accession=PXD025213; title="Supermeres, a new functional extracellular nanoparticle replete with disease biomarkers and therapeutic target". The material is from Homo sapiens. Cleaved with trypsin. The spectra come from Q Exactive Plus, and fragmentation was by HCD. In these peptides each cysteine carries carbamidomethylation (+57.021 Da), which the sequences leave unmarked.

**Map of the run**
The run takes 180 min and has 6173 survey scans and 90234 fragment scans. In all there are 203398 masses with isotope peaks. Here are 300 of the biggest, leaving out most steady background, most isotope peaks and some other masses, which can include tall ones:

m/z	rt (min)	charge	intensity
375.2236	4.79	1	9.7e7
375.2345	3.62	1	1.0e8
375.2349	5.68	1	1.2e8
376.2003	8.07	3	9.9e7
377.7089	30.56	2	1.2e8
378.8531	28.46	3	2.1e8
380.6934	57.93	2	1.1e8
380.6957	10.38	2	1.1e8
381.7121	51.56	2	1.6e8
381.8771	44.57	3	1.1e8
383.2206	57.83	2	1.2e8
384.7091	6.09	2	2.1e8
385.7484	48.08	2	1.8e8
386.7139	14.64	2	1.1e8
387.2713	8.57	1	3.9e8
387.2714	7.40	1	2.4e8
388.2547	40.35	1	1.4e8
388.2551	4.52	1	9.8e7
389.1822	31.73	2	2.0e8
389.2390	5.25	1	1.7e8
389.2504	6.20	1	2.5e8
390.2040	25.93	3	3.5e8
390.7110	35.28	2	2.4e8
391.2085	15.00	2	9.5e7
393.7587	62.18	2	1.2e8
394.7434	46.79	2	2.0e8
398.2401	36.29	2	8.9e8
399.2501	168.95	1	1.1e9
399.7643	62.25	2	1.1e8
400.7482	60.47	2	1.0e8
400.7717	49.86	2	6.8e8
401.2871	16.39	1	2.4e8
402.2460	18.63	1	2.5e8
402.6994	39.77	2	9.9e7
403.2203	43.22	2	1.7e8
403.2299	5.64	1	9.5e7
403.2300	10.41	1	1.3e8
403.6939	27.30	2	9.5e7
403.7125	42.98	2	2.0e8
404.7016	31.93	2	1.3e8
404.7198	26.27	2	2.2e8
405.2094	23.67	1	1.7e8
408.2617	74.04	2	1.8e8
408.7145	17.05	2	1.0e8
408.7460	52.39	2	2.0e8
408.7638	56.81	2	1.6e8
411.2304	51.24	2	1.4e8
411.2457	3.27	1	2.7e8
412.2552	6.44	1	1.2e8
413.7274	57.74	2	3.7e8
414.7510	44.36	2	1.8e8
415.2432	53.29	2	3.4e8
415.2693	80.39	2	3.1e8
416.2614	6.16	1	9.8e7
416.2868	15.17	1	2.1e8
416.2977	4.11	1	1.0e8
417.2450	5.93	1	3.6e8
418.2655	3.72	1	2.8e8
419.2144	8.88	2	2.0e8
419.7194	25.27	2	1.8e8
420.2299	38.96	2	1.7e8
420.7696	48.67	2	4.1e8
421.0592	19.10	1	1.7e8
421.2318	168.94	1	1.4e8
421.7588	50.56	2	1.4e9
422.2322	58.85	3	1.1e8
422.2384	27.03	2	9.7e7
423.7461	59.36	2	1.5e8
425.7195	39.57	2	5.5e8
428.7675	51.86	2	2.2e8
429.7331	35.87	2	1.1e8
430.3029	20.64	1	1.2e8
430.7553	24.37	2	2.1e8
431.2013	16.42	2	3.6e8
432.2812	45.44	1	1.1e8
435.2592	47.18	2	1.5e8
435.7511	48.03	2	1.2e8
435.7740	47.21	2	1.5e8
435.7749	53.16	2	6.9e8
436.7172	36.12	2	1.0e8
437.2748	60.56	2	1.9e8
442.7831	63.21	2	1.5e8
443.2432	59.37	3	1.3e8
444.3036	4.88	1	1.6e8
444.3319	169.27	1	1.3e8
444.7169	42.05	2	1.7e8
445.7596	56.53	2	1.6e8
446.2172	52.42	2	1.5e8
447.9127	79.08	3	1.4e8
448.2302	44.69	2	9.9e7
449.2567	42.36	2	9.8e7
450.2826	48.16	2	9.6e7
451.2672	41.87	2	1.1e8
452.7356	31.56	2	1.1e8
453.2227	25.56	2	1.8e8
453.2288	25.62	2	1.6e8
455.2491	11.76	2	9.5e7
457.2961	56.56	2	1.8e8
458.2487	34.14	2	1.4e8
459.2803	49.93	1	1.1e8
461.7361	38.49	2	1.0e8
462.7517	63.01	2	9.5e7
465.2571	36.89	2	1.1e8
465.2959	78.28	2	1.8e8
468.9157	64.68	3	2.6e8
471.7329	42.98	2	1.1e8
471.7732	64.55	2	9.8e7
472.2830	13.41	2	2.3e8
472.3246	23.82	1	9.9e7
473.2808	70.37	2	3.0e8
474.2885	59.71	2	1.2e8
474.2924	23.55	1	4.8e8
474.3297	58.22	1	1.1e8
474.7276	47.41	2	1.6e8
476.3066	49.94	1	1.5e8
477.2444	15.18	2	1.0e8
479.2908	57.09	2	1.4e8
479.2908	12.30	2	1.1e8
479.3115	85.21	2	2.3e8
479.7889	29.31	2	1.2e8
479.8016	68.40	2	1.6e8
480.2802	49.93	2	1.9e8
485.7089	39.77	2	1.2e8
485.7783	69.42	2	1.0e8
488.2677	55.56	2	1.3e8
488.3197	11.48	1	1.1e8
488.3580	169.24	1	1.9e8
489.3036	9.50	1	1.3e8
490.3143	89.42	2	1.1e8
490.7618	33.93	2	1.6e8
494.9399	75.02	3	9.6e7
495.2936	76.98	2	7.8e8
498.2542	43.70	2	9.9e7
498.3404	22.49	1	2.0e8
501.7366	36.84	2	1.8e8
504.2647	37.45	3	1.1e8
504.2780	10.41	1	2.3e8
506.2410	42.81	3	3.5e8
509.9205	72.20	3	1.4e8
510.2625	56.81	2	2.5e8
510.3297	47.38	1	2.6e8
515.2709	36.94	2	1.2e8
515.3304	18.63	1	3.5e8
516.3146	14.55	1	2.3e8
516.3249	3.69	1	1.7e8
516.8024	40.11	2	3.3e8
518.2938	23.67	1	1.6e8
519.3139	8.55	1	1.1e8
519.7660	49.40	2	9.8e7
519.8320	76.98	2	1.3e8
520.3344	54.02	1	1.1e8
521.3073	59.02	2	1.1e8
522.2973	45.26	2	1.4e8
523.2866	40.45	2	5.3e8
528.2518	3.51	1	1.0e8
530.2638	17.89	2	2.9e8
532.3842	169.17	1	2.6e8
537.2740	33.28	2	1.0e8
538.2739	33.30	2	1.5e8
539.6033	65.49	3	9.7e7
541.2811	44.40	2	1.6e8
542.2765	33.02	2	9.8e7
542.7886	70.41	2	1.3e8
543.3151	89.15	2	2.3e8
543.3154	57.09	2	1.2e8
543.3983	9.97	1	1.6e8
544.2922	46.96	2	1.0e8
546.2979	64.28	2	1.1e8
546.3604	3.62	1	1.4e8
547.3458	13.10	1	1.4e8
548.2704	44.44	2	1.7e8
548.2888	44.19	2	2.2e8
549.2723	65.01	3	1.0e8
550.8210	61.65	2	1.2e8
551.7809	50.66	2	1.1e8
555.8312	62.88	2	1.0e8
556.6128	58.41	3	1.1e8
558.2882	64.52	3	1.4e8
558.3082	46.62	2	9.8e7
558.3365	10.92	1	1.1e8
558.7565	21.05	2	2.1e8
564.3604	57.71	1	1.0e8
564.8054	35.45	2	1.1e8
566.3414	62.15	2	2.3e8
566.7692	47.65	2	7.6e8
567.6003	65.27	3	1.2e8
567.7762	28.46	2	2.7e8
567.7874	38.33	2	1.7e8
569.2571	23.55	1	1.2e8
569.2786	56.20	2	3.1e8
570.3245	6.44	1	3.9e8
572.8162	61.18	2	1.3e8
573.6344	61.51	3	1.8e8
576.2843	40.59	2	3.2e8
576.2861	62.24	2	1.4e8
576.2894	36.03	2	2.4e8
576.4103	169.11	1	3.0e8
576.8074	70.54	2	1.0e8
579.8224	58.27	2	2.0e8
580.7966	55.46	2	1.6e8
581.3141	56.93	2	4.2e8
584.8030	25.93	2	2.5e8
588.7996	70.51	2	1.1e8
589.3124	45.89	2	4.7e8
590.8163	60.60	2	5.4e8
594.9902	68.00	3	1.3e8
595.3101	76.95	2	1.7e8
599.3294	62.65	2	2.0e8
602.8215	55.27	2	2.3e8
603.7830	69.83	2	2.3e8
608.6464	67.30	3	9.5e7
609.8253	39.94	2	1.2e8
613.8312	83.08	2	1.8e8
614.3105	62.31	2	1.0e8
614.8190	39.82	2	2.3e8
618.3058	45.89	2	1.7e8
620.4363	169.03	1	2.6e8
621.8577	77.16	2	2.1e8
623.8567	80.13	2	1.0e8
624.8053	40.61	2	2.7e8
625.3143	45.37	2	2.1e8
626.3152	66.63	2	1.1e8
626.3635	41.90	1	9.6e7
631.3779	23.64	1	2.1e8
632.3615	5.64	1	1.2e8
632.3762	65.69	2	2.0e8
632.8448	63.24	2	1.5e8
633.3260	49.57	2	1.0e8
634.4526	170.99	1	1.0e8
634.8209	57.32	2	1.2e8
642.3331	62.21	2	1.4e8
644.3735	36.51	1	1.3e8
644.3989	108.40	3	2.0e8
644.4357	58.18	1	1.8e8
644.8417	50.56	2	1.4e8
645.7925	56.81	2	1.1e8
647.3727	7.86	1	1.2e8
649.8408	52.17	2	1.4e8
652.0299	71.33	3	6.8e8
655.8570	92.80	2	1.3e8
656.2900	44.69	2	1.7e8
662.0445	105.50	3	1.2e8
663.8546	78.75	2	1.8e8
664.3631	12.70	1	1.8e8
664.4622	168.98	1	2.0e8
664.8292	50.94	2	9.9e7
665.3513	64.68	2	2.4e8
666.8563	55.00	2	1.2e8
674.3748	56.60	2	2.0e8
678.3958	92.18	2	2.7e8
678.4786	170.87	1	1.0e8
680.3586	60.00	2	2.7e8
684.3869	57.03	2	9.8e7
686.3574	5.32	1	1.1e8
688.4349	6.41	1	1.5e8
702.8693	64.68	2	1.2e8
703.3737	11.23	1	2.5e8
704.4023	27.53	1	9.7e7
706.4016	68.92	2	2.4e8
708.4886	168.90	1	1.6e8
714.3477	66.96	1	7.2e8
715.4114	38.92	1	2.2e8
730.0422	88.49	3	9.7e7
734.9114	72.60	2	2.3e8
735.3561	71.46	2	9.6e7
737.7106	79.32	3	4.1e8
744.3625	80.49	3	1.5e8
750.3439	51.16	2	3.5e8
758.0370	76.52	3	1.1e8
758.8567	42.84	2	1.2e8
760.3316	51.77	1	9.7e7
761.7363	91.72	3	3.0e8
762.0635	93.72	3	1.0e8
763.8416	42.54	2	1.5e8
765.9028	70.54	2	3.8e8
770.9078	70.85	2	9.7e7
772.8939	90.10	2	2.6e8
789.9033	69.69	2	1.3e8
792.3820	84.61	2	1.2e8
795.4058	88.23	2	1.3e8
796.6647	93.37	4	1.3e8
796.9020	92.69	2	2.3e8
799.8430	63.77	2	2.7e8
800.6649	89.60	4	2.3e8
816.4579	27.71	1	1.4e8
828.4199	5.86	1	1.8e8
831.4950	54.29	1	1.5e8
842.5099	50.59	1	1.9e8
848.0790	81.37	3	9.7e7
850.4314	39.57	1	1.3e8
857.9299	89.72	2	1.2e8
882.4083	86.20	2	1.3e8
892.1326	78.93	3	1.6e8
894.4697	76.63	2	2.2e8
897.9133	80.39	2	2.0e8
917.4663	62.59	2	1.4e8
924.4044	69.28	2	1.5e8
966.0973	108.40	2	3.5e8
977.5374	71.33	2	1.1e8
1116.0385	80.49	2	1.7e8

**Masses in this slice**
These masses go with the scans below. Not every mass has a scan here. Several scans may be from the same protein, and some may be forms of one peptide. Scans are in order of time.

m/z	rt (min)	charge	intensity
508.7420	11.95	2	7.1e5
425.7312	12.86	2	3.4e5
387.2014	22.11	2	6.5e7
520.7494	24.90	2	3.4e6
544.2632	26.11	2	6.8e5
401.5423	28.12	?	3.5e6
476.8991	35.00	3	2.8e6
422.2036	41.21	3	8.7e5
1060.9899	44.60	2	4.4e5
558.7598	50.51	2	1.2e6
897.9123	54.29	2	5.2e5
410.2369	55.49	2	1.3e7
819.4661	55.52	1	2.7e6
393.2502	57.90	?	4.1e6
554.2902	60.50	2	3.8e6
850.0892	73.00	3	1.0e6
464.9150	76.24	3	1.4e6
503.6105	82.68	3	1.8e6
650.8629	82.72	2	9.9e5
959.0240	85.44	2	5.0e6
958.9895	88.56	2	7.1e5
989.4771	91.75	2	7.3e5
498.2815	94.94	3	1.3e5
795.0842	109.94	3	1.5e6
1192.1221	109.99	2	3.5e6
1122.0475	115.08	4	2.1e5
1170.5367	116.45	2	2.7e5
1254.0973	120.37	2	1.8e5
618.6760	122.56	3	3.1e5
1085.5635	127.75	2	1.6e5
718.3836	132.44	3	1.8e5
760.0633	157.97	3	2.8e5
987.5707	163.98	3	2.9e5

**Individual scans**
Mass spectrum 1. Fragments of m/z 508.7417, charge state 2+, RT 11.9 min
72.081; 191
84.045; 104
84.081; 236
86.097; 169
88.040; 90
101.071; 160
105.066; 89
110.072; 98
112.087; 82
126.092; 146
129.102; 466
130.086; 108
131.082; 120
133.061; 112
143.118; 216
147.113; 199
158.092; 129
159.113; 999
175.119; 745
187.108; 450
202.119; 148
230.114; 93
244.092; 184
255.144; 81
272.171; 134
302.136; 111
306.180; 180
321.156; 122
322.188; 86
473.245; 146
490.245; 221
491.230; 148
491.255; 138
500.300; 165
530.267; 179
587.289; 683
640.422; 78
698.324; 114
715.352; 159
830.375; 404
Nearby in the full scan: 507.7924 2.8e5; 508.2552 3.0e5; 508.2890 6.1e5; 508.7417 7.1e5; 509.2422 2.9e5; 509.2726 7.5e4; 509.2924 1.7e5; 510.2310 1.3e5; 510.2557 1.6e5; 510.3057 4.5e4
Best hit: SVDQGGGGSPR - 99%
Marked peaks: {"imm. V": 72.081, "imm. Q-NH3": 84.045, "imm. D": 88.040, "imm. Q": 101.071, "imm. R-NH3": 112.087, "y1-NH3": 158.092, "a2": 159.113, "y1": 175.119, "b2": 187.108, "internal DQ": 244.092, "y2-NH3": 255.144, "y2": 272.171, "b3": 302.136, "y5": 473.245, "y6": 530.267, "y7": 587.289, "y8-NH3": 698.324, "y8": 715.352, "y9": 830.375}

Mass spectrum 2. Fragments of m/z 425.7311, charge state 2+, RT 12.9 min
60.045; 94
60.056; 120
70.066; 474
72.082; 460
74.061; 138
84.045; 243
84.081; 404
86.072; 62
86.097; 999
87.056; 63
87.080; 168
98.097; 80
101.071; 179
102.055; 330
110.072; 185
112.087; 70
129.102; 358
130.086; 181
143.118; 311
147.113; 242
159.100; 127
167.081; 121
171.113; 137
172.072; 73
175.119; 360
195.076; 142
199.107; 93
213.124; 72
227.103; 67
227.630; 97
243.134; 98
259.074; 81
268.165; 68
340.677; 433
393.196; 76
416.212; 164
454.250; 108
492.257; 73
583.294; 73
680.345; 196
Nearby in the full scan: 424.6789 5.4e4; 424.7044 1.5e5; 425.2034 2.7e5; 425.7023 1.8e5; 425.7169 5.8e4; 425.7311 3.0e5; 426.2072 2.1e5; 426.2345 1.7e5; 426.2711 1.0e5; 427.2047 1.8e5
Best hit: AVPEHAAR - 95%
Marked peaks: {"imm. P": 70.066, "imm. V": 72.082, "imm. E-H2O": 84.045, "imm. E": 102.055, "imm. H": 110.072, "imm. R-NH3": 112.087, "a2": 143.118, "b2": 171.113, "y1": 175.119, "y4²⁺": 227.630, "b3": 268.165, "y6²⁺": 340.677, "y4": 454.250, "y5": 583.294, "y6": 680.345}

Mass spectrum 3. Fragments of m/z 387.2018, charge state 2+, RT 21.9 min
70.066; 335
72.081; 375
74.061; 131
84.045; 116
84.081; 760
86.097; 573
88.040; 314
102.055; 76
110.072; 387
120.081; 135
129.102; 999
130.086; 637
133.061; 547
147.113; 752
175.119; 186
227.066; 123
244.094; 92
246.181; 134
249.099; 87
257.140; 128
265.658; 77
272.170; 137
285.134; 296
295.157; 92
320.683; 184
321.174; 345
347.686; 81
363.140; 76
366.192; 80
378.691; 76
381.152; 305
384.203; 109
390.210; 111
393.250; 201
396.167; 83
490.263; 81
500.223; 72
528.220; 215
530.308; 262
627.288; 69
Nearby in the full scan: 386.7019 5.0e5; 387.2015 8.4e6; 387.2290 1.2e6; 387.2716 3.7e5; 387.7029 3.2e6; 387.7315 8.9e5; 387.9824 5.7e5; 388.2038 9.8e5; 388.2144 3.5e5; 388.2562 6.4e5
Best hit: SPHFSAK - 70%
Marked peaks: {"imm. P": 70.066, "imm. K-NH3": 84.081, "imm. H": 110.072, "imm. F": 120.081, "y1-H2O": 129.102, "y1-NH3": 130.086, "y1": 147.113, "y5²⁺": 295.157, "parent-NH3²⁺": 378.691, "b6": 627.288}

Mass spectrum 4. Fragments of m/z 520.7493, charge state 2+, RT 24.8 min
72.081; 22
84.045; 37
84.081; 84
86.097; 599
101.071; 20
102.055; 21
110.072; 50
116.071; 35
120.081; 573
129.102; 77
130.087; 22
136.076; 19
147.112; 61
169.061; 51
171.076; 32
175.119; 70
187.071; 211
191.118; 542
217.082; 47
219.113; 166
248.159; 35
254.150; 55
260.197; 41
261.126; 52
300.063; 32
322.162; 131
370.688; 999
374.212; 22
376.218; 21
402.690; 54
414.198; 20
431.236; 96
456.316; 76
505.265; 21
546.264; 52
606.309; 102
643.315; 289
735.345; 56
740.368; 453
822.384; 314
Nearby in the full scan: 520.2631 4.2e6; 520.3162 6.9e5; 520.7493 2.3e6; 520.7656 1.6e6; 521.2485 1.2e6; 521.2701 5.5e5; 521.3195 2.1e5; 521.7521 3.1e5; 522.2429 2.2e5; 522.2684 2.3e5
Best hit: AFSETEQTK - 99%
Marked peaks: {"imm. E-H2O": 84.045, "imm. K-NH3": 84.081, "imm. Q": 101.071, "imm. E": 102.055, "imm. F": 120.081, "y1-H2O": 129.102, "y1-NH3": 130.087, "y1": 147.112, "a2": 191.118, "b2": 219.113, "y2": 248.159, "y3": 376.218, "y7-H2O²⁺": 402.690, "y4": 505.265, "y5": 606.309, "y6": 735.345, "y7": 822.384}
Further peaks fit a co-eluting peptide: EGIPPDQQR, 2+, precursor 520.26. Ions: y1 175.119, b2 187.071, y3 431.236, y4 546.264, y5 643.315, y6 740.368

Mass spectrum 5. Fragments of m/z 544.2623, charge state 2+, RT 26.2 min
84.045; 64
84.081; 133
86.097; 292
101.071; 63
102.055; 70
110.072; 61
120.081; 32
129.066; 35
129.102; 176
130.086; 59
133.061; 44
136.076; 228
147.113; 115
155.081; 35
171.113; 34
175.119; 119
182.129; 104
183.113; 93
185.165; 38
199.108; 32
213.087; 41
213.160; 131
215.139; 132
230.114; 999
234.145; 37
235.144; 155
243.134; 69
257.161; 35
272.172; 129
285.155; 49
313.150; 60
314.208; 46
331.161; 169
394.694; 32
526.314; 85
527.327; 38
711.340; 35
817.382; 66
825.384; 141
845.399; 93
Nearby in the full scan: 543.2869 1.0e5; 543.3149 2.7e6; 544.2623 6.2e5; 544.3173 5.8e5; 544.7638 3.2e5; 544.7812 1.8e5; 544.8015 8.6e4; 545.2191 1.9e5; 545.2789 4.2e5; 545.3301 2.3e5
Best hit: LEGPGEQETK - 65%
Marked peaks: {"imm. E-H2O": 84.045, "imm. K-NH3": 84.081, "imm. L/I": 86.097, "imm. Q": 101.071, "imm. E": 102.055, "y1-H2O": 129.102, "y1-NH3": 130.086, "y1": 147.113, "a2": 215.139, "b2": 243.134, "y7²⁺": 394.694, "y8": 845.399}

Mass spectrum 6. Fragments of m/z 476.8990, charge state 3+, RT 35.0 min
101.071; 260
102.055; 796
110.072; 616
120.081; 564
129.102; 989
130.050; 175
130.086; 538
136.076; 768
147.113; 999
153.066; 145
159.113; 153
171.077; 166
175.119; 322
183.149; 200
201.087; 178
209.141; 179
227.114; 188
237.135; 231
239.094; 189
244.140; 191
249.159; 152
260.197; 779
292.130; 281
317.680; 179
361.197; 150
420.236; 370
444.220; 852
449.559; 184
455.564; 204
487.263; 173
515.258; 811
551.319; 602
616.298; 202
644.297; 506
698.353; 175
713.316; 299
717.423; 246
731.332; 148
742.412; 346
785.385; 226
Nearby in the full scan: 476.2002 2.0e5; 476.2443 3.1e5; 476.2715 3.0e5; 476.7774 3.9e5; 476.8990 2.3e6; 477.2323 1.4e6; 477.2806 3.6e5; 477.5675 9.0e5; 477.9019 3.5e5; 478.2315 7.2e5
Best hit: SRAEAESM[Oxidation]YQIK - 99%
Marked peaks: {"imm. Q": 101.071, "imm. E": 102.055, "y1-H2O": 129.102, "y1-NH3": 130.086, "imm. Y": 136.076, "y1": 147.113, "internal AE": 201.087, "b2-NH3": 227.114, "b2": 244.140, "y2": 260.197, "internal YQ": 292.130, "b4": 444.220, "parent-CH4SO³⁺": 455.564, "a5": 487.263, "b5": 515.258, "y4": 551.319, "b6": 644.297, "y5": 698.353, "b7-H2O": 713.316, "b7": 731.332, "y6": 785.385}

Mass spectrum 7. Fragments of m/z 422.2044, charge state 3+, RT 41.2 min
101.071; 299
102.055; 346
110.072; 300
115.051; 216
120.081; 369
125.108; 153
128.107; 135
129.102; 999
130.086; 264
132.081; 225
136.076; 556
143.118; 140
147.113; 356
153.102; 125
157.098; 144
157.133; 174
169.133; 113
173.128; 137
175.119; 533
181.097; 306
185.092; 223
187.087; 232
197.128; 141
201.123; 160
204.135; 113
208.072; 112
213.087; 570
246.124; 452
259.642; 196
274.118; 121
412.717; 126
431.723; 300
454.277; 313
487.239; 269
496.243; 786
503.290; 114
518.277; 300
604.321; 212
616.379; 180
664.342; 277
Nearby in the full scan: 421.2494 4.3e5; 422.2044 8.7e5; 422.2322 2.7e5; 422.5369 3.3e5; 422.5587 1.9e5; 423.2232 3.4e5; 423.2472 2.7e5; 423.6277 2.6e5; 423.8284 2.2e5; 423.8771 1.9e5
Best hit: SWETESDRVR - 90%
Marked peaks: {"imm. E": 102.055, "y1": 175.119, "a2": 246.124, "b2": 274.118, "y7²⁺": 431.723, "y8-H2O²⁺": 487.239, "y8²⁺": 496.243}

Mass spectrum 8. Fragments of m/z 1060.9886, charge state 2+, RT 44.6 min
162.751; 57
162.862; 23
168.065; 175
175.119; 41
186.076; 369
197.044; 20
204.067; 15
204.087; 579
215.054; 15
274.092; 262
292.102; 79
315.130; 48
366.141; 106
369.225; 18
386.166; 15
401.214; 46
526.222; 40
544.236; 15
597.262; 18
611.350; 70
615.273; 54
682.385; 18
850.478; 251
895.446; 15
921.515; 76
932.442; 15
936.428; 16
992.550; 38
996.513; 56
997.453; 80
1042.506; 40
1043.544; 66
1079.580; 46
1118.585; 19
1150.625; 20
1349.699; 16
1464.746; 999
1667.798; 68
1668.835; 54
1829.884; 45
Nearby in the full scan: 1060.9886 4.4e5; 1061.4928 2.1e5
Best hit: DAQAS[Glycan:O-HexNAc1Hex1NeuAc1]AAPAAPLPER - 90%
Marked peaks: {"ox HexNAc-2H2O": 168.065, "y1": 175.119, "ox HexNAc-H2O": 186.076, "ox HexNAc": 204.087, "ox NeuAc-H2O": 274.092, "ox NeuAc": 292.102, "b3": 315.130, "ox HexHexNAc": 366.141, "b4": 386.166, "y3": 401.214, "b6-H2O": 526.222, "b6": 544.236, "b7-H2O": 597.262, "y5": 611.350, "b7": 615.273, "y6": 682.385, "y8": 850.478, "y9": 921.515, "y10": 992.550, "y11": 1079.580, "y12": 1150.625, "Y0": 1464.746}

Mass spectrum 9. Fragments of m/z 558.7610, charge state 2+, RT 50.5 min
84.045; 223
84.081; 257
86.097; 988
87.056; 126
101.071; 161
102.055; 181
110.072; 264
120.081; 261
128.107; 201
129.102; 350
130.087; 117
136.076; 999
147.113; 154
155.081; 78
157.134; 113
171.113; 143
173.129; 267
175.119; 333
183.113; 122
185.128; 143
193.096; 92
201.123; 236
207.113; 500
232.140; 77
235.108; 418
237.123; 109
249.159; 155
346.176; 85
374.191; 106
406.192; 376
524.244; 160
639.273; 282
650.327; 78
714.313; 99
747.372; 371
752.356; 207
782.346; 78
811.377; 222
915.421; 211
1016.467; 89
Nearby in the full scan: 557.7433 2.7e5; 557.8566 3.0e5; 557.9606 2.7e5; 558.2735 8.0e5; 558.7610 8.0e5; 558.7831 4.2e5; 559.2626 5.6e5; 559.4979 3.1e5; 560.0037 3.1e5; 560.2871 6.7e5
Best hit: SFAPGM[Oxidation]STFR - 90%
Marked peaks: {"imm. F": 120.081, "y1": 175.119, "a2": 207.113, "b2": 235.108, "y7-CH4SO²⁺": 374.191, "y7²⁺": 406.192, "y6-CH4SO": 650.327, "y7": 811.377}
Further peaks fit a co-eluting peptide: VTYIDYEGR, 2+, precursor 558.27. Ions: b2 201.123, y2 232.140, y4 524.244, y5 639.273, y6 752.356, y7 915.421, y8 1016.467

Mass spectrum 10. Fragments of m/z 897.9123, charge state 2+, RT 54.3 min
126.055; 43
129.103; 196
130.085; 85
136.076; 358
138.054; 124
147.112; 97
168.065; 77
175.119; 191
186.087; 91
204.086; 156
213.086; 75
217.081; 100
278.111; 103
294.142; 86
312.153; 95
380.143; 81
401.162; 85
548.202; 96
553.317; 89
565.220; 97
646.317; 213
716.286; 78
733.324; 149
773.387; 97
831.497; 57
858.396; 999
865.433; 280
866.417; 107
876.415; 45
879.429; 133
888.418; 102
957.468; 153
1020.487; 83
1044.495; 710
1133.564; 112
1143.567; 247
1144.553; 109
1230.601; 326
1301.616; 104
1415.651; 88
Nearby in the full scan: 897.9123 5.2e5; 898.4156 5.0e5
Best hit: TDYNASVSVPDSSGPE[Methyl]R - 80%
Marked peaks: {"imm. Y": 136.076, "y1": 175.119, "internal NA": 186.087, "internal PD": 213.086, "b2": 217.081, "internal YN": 278.111, "internal VPD": 312.153, "b3": 380.143, "b5-NH3": 548.202, "b5": 565.220, "y6": 646.317, "b7-H2O": 733.324, "y8": 858.396, "y9": 957.468, "y10": 1044.495, "y11": 1143.567, "y12": 1230.601, "y13": 1301.616, "y14": 1415.651}

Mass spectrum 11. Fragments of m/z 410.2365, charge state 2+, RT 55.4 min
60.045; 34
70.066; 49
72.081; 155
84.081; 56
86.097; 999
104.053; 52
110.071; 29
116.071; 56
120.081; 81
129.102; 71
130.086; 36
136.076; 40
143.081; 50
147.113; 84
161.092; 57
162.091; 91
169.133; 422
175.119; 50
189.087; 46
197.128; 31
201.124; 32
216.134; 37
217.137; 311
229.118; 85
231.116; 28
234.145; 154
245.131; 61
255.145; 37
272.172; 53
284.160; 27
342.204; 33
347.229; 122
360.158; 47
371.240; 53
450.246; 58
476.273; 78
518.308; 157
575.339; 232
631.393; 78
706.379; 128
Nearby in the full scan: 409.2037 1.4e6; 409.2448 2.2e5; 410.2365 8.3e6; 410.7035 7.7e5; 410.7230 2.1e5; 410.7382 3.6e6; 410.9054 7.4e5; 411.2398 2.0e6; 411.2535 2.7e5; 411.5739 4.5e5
Best hit: LMVELSK - 85%
Marked peaks: {"imm. S": 60.045, "imm. V": 72.081, "imm. K-NH3": 84.081, "imm. L/I": 86.097, "imm. M": 104.053, "y1-H2O": 129.102, "y1-NH3": 130.086, "y1": 147.113, "internal LS": 201.124, "y2-H2O": 216.134, "a2": 217.137, "internal VE": 229.118, "internal MV": 231.116, "y2": 234.145, "b2": 245.131, "internal VEL": 342.204, "y3": 347.229, "internal MVE": 360.158, "y4": 476.273, "y5": 575.339, "y6": 706.379}

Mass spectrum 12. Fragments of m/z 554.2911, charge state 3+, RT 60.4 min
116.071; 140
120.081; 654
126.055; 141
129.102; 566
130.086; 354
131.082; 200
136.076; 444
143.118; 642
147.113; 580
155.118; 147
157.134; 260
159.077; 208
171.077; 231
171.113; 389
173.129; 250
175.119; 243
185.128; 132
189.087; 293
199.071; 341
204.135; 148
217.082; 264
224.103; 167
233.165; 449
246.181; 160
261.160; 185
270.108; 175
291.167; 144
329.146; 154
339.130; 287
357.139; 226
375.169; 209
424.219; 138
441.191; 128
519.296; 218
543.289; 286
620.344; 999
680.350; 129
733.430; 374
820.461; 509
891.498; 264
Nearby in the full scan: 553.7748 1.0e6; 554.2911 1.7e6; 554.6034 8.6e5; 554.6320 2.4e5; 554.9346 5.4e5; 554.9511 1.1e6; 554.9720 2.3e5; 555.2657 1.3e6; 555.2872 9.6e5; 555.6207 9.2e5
Best hit: unidentified

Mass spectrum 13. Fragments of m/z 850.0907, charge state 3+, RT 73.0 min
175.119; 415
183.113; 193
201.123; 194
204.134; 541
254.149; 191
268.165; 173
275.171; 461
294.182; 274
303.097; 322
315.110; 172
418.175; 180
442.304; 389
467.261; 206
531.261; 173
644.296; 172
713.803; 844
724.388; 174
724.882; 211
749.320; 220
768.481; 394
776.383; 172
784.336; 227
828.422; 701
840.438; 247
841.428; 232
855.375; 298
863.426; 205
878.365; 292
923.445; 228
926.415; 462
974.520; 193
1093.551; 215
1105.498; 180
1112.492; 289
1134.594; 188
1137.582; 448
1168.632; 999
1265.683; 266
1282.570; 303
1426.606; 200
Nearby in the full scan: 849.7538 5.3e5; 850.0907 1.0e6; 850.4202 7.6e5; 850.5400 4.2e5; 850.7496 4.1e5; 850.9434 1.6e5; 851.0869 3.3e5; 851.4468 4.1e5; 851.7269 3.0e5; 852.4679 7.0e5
Best hit: SRAEAESM[Oxidation]YQIKYEELQSLAGK picked at isotope +1 - 85%
Marked peaks: {"y2": 204.134, "y3": 275.171, "b6": 644.296, "parent-CH4SO³⁺": 828.422, "b8": 878.365, "y9": 974.520, "b10-CH4SO": 1105.498, "y10": 1137.582, "y11": 1265.683, "b11": 1282.570}

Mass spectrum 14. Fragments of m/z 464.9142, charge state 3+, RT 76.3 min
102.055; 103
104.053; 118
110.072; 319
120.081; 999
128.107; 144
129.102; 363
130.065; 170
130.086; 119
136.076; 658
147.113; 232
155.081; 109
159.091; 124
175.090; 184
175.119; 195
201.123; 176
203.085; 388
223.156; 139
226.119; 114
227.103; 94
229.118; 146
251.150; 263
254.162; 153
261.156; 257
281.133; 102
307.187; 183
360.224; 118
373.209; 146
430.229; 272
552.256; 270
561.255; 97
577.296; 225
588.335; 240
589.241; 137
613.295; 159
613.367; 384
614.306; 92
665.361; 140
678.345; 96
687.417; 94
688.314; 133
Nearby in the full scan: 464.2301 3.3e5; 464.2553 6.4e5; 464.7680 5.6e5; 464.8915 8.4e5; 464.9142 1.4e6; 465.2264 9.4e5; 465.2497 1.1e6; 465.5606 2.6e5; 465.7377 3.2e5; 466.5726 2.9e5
Best hit: EPHGWVVDLVNK - 99%
Marked peaks: {"a1": 102.055, "imm. H": 110.072, "y1-H2O": 129.102, "y1-NH3": 130.086, "y1": 147.113, "imm. W": 159.091, "b2": 227.103, "y2": 261.156, "y3": 360.224, "y5": 588.335, "b6-H2O": 688.314}
Further peaks fit a co-eluting peptide: HLWDYTFGPEK, 3+, precursor 464.89. Ions: b2 251.150, y3 373.209, y4 430.229, b4 552.256, y5 577.296, y6 678.345

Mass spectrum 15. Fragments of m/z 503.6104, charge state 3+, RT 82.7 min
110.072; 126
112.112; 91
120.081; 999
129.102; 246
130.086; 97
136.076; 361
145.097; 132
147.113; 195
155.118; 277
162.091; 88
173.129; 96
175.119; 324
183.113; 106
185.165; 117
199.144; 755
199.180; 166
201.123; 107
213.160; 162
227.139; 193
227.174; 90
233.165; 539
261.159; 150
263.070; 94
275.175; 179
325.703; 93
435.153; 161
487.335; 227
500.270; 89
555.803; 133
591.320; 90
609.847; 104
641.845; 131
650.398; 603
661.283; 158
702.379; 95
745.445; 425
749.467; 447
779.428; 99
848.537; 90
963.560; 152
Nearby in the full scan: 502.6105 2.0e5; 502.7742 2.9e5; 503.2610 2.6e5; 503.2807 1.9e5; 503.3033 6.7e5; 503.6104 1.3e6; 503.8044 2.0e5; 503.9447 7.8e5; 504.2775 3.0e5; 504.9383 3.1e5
Best hit: [Delta:H(2)C(2)]-TVTAM[Oxidation]DVVYALKR - 80%
Marked peaks: {"imm. Y": 136.076, "internal VT-CO": 173.129, "y1": 175.119, "internal VT-H2O": 183.113, "a2": 199.144, "internal VT": 201.123, "b2": 227.139, "internal M[Oxidation]D": 263.070, "y5²⁺": 325.703, "internal TAM[Oxidation]D": 435.153, "y4": 487.335, "y9²⁺": 555.803, "y10²⁺": 591.320, "y11-CH4SO²⁺": 609.847, "y11²⁺": 641.845, "y5": 650.398, "b6": 661.283, "y6": 749.467, "y7": 848.537, "y8": 963.560}

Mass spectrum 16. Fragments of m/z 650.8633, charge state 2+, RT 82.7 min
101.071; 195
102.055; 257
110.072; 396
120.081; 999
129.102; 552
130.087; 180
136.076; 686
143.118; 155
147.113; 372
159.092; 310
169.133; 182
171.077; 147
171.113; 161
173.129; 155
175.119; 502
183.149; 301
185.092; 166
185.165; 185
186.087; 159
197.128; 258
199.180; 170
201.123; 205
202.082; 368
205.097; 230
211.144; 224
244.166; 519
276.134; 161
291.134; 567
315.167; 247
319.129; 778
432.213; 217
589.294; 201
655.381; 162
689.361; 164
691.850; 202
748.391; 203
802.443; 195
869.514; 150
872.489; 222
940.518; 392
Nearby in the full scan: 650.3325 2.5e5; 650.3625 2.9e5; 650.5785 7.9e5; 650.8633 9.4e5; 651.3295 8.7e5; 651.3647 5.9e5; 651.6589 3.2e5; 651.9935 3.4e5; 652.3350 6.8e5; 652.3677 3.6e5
Best hit: KELQKELQER - 90%
Marked peaks: {"imm. Q": 101.071, "imm. E": 102.055, "y1": 175.119, "y3": 432.213, "y6": 802.443, "b7": 869.514}

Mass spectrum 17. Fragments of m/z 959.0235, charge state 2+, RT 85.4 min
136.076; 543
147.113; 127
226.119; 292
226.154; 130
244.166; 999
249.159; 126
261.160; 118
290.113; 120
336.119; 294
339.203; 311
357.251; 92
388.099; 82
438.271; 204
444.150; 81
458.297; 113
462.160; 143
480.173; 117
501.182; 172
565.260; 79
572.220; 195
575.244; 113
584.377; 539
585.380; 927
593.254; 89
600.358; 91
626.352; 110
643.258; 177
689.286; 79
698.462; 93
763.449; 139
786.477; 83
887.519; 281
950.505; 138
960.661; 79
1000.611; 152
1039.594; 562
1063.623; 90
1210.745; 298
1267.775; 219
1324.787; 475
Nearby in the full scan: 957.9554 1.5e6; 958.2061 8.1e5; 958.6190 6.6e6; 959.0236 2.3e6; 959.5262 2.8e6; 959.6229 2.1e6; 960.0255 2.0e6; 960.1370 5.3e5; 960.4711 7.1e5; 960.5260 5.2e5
Best hit: GSYGDLGGPIITTQVTIPK - 99%
Marked peaks: {"imm. Y": 136.076, "y1": 147.113, "y2-H2O": 226.154, "y2": 244.166, "b3-H2O": 290.113, "internal YGD": 336.119, "y3": 357.251, "y4": 458.297, "b5-H2O": 462.160, "b5": 480.173, "a6": 565.260, "b6-H2O": 575.244, "b6": 593.254, "b8-H2O": 689.286, "y7": 786.477, "y8": 887.519, "parent-NH3²⁺": 950.505, "y9": 1000.611, "y11": 1210.745, "y12": 1267.775, "y13": 1324.787}

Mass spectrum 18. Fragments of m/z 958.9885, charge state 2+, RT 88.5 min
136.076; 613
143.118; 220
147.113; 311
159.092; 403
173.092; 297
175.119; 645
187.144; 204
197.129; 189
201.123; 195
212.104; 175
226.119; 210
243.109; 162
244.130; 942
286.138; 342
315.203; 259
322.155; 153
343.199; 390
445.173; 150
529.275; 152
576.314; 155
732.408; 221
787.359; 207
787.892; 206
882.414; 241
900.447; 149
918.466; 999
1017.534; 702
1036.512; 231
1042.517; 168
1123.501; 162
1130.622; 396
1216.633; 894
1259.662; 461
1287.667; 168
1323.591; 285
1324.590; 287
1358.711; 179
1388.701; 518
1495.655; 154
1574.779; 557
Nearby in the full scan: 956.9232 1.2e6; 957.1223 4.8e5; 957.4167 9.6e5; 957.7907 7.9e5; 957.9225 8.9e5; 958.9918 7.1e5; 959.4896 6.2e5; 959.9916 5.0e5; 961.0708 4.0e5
Best hit: TAAVWEEIVGESNDKLR - 99%
Marked peaks: {"imm. W": 159.092, "b2": 173.092, "y1": 175.119, "b3-H2O": 226.119, "b3": 244.130, "internal VGE": 286.138, "a4": 315.203, "b4": 343.199, "internal WEE": 445.173, "b5": 529.275, "y6": 732.408, "b7": 787.359, "y13²⁺": 787.892, "b8": 900.447, "y8": 918.466, "y9": 1017.534, "y10": 1130.622, "y11": 1259.662, "y12": 1388.701, "y13": 1574.779}

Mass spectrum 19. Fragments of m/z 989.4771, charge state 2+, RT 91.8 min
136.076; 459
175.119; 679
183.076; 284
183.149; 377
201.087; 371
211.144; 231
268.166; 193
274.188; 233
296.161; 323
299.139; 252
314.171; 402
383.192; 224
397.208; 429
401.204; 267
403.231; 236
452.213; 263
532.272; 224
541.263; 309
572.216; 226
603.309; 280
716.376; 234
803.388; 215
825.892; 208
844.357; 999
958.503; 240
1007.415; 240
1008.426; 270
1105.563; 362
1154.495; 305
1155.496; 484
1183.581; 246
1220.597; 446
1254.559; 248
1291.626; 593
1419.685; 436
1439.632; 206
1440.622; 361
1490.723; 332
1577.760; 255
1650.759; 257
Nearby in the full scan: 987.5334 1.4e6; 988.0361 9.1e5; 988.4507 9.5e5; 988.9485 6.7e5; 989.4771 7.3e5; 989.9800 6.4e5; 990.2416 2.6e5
Best hit: [Delta:H(2)C(2)]-SSLSSAQADFNQLAELDR - 80%
Marked peaks: {"y1": 175.119, "b2-H2O": 183.076, "b2": 201.087, "b3-H2O": 296.161, "b3": 314.171, "b4-H2O": 383.192, "b4": 401.204, "y3": 403.231, "y4": 532.272, "b6-H2O": 541.263, "y5": 603.309, "y8": 958.503, "y9": 1105.563, "y10": 1220.597, "y11": 1291.626, "y12": 1419.685, "y13": 1490.723, "y14": 1577.760}

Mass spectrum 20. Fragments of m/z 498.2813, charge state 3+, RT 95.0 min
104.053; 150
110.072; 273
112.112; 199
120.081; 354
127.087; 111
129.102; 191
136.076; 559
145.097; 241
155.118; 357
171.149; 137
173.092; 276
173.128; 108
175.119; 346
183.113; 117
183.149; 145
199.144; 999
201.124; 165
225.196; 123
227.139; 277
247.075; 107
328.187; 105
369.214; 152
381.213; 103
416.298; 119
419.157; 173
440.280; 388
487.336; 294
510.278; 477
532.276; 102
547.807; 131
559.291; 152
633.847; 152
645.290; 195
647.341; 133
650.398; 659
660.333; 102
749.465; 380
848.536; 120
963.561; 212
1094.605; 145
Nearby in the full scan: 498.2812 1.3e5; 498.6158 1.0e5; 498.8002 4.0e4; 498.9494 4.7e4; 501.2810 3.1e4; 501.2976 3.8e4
Best hit: [Delta:H(2)C(2)]-TVTAMDVVYALKR - 80%
Marked peaks: {"imm. M": 104.053, "imm. Y": 136.076, "internal TA-CO": 145.097, "internal TA": 173.092, "internal VT-CO": 173.128, "y1": 175.119, "internal VT-H2O": 183.113, "a2": 199.144, "internal VT": 201.124, "b2": 227.139, "internal MD": 247.075, "b3": 328.187, "b4-H2O": 381.213, "y3": 416.298, "internal TAMD": 419.157, "y4": 487.336, "y9²⁺": 547.807, "y11²⁺": 633.847, "b6": 645.290, "y5": 650.398, "y6": 749.465, "y7": 848.536, "y8": 963.561, "y9": 1094.605}

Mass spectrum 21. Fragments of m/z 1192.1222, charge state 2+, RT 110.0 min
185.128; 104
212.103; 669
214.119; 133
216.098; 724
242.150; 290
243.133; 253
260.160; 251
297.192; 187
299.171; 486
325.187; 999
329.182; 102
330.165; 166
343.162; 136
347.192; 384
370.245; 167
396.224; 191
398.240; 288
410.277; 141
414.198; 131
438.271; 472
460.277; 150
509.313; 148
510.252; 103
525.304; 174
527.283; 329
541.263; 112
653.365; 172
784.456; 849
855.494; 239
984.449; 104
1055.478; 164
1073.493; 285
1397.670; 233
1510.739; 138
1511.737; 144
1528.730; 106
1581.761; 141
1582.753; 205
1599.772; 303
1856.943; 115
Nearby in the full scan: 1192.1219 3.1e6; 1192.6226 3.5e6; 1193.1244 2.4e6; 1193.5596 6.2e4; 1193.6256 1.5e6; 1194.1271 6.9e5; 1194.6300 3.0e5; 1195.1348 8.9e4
Best hit: ALNVEPDGTGLTCSLAPNIISQL - 90%
Marked peaks: {"b2": 185.128, "internal PN": 212.103, "internal NV": 214.119, "internal SQ": 216.098, "y2-H2O": 242.150, "y2-NH3": 243.133, "y2": 260.160, "b3": 299.171, "internal PNI": 325.187, "y3-H2O": 329.182, "y3-NH3": 330.165, "internal NVE": 343.162, "y3": 347.192, "a4": 370.245, "internal LAPN": 396.224, "b4": 398.240, "internal PNII": 438.271, "y4": 460.277, "b5-NH3": 510.252, "internal PNIIS": 525.304, "b5": 527.283, "internal PDGTGL": 541.263, "internal PNIISQ": 653.365, "y7": 784.456, "y8": 855.494, "b15": 1528.730, "b16-H2O": 1581.761, "b16-NH3": 1582.753, "b16": 1599.772, "y18": 1856.943}

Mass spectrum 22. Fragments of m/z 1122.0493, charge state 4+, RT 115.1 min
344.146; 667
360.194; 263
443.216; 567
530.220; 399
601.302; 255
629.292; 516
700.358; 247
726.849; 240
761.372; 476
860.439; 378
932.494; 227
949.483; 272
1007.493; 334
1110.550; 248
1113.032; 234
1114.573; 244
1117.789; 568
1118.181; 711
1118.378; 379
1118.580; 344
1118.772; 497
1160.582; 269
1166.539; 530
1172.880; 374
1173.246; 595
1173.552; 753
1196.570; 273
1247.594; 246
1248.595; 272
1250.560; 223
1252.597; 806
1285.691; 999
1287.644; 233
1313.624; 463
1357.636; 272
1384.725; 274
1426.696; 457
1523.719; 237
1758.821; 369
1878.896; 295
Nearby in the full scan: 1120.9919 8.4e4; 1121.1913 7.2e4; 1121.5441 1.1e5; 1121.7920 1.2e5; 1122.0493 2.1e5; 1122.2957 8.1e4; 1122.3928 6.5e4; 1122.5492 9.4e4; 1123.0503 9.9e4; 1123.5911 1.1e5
Best hit: WVDEVVPAAPYVTTLETLDKYNCDFCVHGNDITLTVDGR picked at isotope +2 - 45%; or WVDEVVPAAPYVTTLETLDKYN[Deamidated]CDFCVHGNDITLTVDGR picked at isotope +1 - 5%
Marked peaks, taking the likeliest candidate: {"internal VDE": 344.146, "internal VDEV": 443.216, "b4": 530.220, "b5": 629.292, "b9-H2O": 949.483, "b20²⁺": 1114.573, "y11": 1160.582, "y30³⁺": 1172.880, "y31³⁺": 1196.570, "y33³⁺": 1252.597, "y30²⁺": 1758.821}

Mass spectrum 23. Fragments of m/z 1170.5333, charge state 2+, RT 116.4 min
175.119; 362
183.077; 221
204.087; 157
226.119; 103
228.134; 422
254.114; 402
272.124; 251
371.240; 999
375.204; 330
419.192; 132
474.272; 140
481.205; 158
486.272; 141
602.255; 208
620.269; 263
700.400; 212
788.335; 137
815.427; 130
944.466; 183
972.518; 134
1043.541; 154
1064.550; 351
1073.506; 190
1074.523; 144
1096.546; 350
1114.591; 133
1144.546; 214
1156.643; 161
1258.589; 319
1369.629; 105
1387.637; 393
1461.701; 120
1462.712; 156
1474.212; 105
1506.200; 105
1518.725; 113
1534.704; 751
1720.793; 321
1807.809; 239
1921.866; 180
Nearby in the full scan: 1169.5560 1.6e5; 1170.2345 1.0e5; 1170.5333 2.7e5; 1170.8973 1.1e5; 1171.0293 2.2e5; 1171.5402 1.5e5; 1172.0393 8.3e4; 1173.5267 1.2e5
Best hit: [Acetyl]-ASAFNSWFENAEEDLTDPVR - 85%
Marked peaks: {"y1": 175.119, "b2-H2O": 183.077, "b3-H2O": 254.114, "b3": 272.124, "y3": 371.240, "b4": 419.192, "y4": 486.272, "b6-H2O": 602.255, "b6": 620.269, "y6": 700.400, "b7-H2O": 788.335, "y7": 815.427, "y8": 944.466, "y9": 1073.506, "y10": 1144.546, "y11": 1258.589, "y12-H2O": 1369.629, "y12": 1387.637, "y13": 1534.704, "y14": 1720.793, "y15": 1807.809, "y16": 1921.866}

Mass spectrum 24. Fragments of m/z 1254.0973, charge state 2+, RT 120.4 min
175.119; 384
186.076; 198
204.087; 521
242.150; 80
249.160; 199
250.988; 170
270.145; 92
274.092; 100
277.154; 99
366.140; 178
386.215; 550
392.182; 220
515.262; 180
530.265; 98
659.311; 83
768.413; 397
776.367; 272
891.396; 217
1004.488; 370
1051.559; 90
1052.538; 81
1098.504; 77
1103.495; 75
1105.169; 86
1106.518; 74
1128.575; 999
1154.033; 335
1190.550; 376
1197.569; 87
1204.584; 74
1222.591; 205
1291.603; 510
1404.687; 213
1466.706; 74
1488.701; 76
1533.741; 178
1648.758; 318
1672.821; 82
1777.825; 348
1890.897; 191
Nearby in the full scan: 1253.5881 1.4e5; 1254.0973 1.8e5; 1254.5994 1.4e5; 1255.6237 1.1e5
Best hit: ISPATM[Oxidation]LEDEITWLDNFEPNR - 99%
Marked peaks: {"y1": 175.119, "internal PAT": 270.145, "y3": 386.215, "y4": 515.262, "internal EITW": 530.265, "internal PATM[Oxidation]LE": 659.311, "y6": 776.367, "y7": 891.396, "y8": 1004.488, "b10": 1103.495, "y19²⁺": 1154.033, "y9": 1190.550, "y20²⁺": 1197.569, "y10": 1291.603, "y11": 1404.687, "y12": 1533.741, "y13": 1648.758, "y14": 1777.825, "y15": 1890.897}

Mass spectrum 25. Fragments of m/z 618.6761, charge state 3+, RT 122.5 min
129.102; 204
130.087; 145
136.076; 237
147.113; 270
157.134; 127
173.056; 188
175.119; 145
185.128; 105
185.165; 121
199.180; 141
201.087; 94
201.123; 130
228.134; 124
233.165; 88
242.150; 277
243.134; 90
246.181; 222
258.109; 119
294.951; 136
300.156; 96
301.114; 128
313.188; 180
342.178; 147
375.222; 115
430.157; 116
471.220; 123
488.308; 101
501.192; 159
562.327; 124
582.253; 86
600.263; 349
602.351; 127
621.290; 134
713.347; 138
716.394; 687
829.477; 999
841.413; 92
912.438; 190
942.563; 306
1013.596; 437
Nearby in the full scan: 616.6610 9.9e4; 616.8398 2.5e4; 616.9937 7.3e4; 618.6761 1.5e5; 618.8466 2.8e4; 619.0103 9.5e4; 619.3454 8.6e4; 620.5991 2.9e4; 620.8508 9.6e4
Best hit: GDQEAVLQAILNNLEVK - 99%
Marked peaks: {"y1-H2O": 129.102, "y1-NH3": 130.087, "y1": 147.113, "internal AI-CO": 157.134, "b2": 173.056, "internal AI": 185.128, "internal EA": 201.087, "internal LN": 228.134, "internal LQ": 242.150, "internal LE": 243.134, "y2": 246.181, "internal QE": 258.109, "internal EAV": 300.156, "b3": 301.114, "internal LQA": 313.188, "internal LNN": 342.178, "y3": 375.222, "b4": 430.157, "internal NNLE": 471.220, "y4": 488.308, "b5": 501.192, "y10-H2O²⁺": 562.327, "b6-H2O": 582.253, "b6": 600.263, "y5": 602.351, "b7": 713.347, "y6": 716.394, "y7": 829.477, "b8": 841.413, "b9": 912.438, "y8": 942.563, "y9": 1013.596}

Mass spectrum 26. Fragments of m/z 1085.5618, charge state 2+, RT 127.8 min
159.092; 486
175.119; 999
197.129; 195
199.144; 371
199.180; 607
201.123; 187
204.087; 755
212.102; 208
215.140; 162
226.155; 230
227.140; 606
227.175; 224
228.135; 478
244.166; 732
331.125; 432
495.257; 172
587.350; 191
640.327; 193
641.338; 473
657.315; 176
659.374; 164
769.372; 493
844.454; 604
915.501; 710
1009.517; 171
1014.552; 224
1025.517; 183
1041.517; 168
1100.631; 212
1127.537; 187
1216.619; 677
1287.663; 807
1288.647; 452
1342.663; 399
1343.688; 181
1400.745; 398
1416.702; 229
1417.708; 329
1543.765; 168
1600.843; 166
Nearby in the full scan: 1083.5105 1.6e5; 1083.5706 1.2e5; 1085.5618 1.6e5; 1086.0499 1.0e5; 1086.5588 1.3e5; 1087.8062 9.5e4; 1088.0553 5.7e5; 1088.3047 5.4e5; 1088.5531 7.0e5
Best hit: [Carbamyl]-ALINADELASDVAGAEALLDR - 75%
Marked peaks: {"y1": 175.119, "b2": 228.135, "y5": 587.350, "b6": 641.338, "y8": 844.454, "y9": 915.501, "y10": 1014.552, "b10": 1041.517, "y12": 1216.619, "y13": 1287.663, "y14": 1400.745}

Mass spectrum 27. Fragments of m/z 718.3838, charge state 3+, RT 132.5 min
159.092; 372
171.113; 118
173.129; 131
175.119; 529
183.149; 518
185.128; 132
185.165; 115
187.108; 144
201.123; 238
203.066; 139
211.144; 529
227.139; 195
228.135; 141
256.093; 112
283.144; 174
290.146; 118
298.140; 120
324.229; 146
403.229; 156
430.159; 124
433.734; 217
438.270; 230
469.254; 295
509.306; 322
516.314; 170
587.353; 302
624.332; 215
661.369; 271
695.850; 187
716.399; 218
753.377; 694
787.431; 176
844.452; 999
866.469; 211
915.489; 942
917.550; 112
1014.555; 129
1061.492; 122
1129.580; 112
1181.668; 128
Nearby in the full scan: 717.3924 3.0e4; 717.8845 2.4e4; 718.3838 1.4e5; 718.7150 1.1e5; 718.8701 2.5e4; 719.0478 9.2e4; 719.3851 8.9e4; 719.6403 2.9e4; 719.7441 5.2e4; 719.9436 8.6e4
Best hit: [Delta:H(2)C(2)]-ALINADELASDVAGAEALLDR - 85%
Marked peaks: {"internal VA": 171.113, "y1": 175.119, "a2": 183.149, "internal LA": 185.128, "internal SD": 203.066, "b2": 211.144, "internal IN": 228.135, "y2": 290.146, "b3": 324.229, "y3": 403.229, "internal NADE": 430.159, "b4": 438.270, "b5": 509.306, "y4": 516.314, "y5": 587.353, "b6": 624.332, "y6": 716.399, "b7": 753.377, "y7": 787.431, "y8": 844.452, "b8": 866.469, "y9": 915.489, "y10": 1014.555, "y11": 1129.580}

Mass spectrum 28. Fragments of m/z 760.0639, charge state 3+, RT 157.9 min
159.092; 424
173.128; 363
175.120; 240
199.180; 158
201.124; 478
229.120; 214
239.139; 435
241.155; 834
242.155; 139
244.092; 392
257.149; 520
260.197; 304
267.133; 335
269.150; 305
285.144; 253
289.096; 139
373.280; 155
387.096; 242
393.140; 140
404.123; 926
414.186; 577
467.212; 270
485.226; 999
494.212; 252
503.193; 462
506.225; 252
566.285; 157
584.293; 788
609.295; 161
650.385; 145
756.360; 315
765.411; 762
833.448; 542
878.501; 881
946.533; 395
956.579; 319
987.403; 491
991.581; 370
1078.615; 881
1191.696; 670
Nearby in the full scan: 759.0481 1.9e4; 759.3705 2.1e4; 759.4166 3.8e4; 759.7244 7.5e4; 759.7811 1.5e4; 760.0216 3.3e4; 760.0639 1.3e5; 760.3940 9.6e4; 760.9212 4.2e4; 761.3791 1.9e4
Best hit: unidentified

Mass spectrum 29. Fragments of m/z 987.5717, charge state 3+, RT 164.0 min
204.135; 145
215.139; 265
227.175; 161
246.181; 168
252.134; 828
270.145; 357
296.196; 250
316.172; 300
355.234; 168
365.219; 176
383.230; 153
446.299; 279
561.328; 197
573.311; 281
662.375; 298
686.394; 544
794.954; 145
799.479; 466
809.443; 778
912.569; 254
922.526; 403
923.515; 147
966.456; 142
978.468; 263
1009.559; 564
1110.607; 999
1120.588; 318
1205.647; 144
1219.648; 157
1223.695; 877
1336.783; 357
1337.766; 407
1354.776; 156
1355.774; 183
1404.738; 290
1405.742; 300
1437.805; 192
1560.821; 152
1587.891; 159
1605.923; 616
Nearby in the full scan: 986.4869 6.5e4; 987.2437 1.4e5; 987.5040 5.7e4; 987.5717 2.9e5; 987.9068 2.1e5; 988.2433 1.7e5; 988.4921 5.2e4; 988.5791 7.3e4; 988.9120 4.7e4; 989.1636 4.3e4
Best hit: LAMLSGILLGNGTLPATILTSLFTDSLVK picked at isotope +1 - 50%; or LAMLSGILLGN[Deamidated]GTLPATILTSLFTDSLVK - 45%
Marked peaks, taking the likeliest candidate: {"y4-NH3²⁺": 215.139, "internal IL": 227.175, "y2": 246.181, "internal PAT-H2O": 252.134, "internal PAT": 270.145, "b3": 316.172, "internal TLPA": 383.230, "y4": 446.299, "y5": 561.328, "b6": 573.311, "y6": 662.375, "b7": 686.394, "y15-NH3²⁺": 794.954, "b8": 799.479, "y7": 809.443, "b9": 912.569, "y8": 922.526, "y9": 1009.559, "y10": 1110.607, "y11": 1223.695, "y12": 1336.783, "b14-NH3": 1337.766, "b14": 1354.776, "b14 isotope": 1355.774, "y13": 1437.805, "y15-H2O": 1587.891, "y15": 1605.923}

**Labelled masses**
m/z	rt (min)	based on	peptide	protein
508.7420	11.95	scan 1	SVDQGGGGSPR	USP24
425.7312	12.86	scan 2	AVPEHAAR	DCTN3
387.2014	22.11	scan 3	SPHFSAK (uncertain)	USP24, if the peptide is right
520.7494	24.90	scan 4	AFSETEQTK	BZW2
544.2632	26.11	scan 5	LEGPGEQETK (uncertain)	SLC29A1, if the peptide is right
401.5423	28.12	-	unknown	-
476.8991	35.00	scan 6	SRAEAESM[Oxidation]YQIK	KRT8 (or a close relative)
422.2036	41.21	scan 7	SWETESDRVR	USP24
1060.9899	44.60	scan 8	DAQAS[Glycan:O-HexNAc1Hex1NeuAc1]AAPAAPLPER	SLC29A1
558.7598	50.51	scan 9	SFAPGM[Oxidation]STFR	USP24
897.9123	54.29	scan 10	TDYNASVSVPDSSGPE[Methyl]R (uncertain)	HNRNPK, if the peptide is right
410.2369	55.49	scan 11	LMVELSK	-
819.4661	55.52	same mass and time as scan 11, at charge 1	LMVELSK	-
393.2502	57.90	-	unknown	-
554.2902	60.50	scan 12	unknown	-
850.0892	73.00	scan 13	SRAEAESM[Oxidation]YQIKYEELQSLAGK picked at isotope +1	KRT8 (or a close relative)
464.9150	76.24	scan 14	EPHGWVVDLVNK	USP24
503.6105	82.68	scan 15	[Delta:H(2)C(2)]-TVTAM[Oxidation]DVVYALKR (uncertain)	H4C1, if the peptide is right
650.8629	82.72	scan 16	KELQKELQER	BZW2
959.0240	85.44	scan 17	GSYGDLGGPIITTQVTIPK	HNRNPK
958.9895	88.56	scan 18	TAAVWEEIVGESNDKLR	SEH1L
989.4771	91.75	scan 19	[Delta:H(2)C(2)]-SSLSSAQADFNQLAELDR (uncertain)	SPTAN1, if the peptide is right
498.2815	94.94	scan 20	[Delta:H(2)C(2)]-TVTAMDVVYALKR (uncertain)	H4C1, if the peptide is right
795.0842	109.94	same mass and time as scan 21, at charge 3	ALNVEPDGTGLTCSLAPNIISQL	PRDX5
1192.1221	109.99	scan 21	ALNVEPDGTGLTCSLAPNIISQL	PRDX5
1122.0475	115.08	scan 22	WVDEVVPAAPYVTTLETLDKYNCDFCVHGNDITLTVDGR picked at isotope +2 (only a guess)	PCYT2, if the peptide is right
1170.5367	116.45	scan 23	[Acetyl]-ASAFNSWFENAEEDLTDPVR	SPTAN1
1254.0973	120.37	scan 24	ISPATM[Oxidation]LEDEITWLDNFEPNR	USP24
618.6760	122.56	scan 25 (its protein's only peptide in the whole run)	GDQEAVLQAILNNLEVK	GCNT3 (rests on one peptide)
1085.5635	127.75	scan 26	[Carbamyl]-ALINADELASDVAGAEALLDR (uncertain)	SPTAN1, if the peptide is right
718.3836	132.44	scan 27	[Delta:H(2)C(2)]-ALINADELASDVAGAEALLDR	SPTAN1
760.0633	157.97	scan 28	unknown	-
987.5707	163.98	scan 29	LAMLSGILLGNGTLPATILTSLFTDSLVK picked at isotope +1 (uncertain)	BZW2

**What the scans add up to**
- Scans 1, 7, 9, 14 and 24: 5 peptides of Ubiquitin carboxyl-terminal hydrolase 24 (USP24, Q9UPU5). These scans cover residues 276-287, 519-528, 1164-1173, 1532-1552 and 1935-1945 of its 2620 residues. Scan 3 may belong here too.
- Scans 4, 16 and 29: 3 peptides of eIF5-mimic protein 1 (BZW2, Q9Y6E2). These scans cover residues 142-179 and 256-265 of its 419 residues.
- Scans 6 and 13: 2 peptides of Keratin, type II cytoskeletal 8 (KRT8, P05787). These scans cover residues 274-295 of its 483 residues.
- Scans 23 and 27: 2 peptides of Spectrin alpha chain, non-erythrocytic 1 (SPTAN1, Q13813). These scans cover residues 382-402 and 2100-2119 of its 2472 residues. Scans 19 and 26 may belong here too.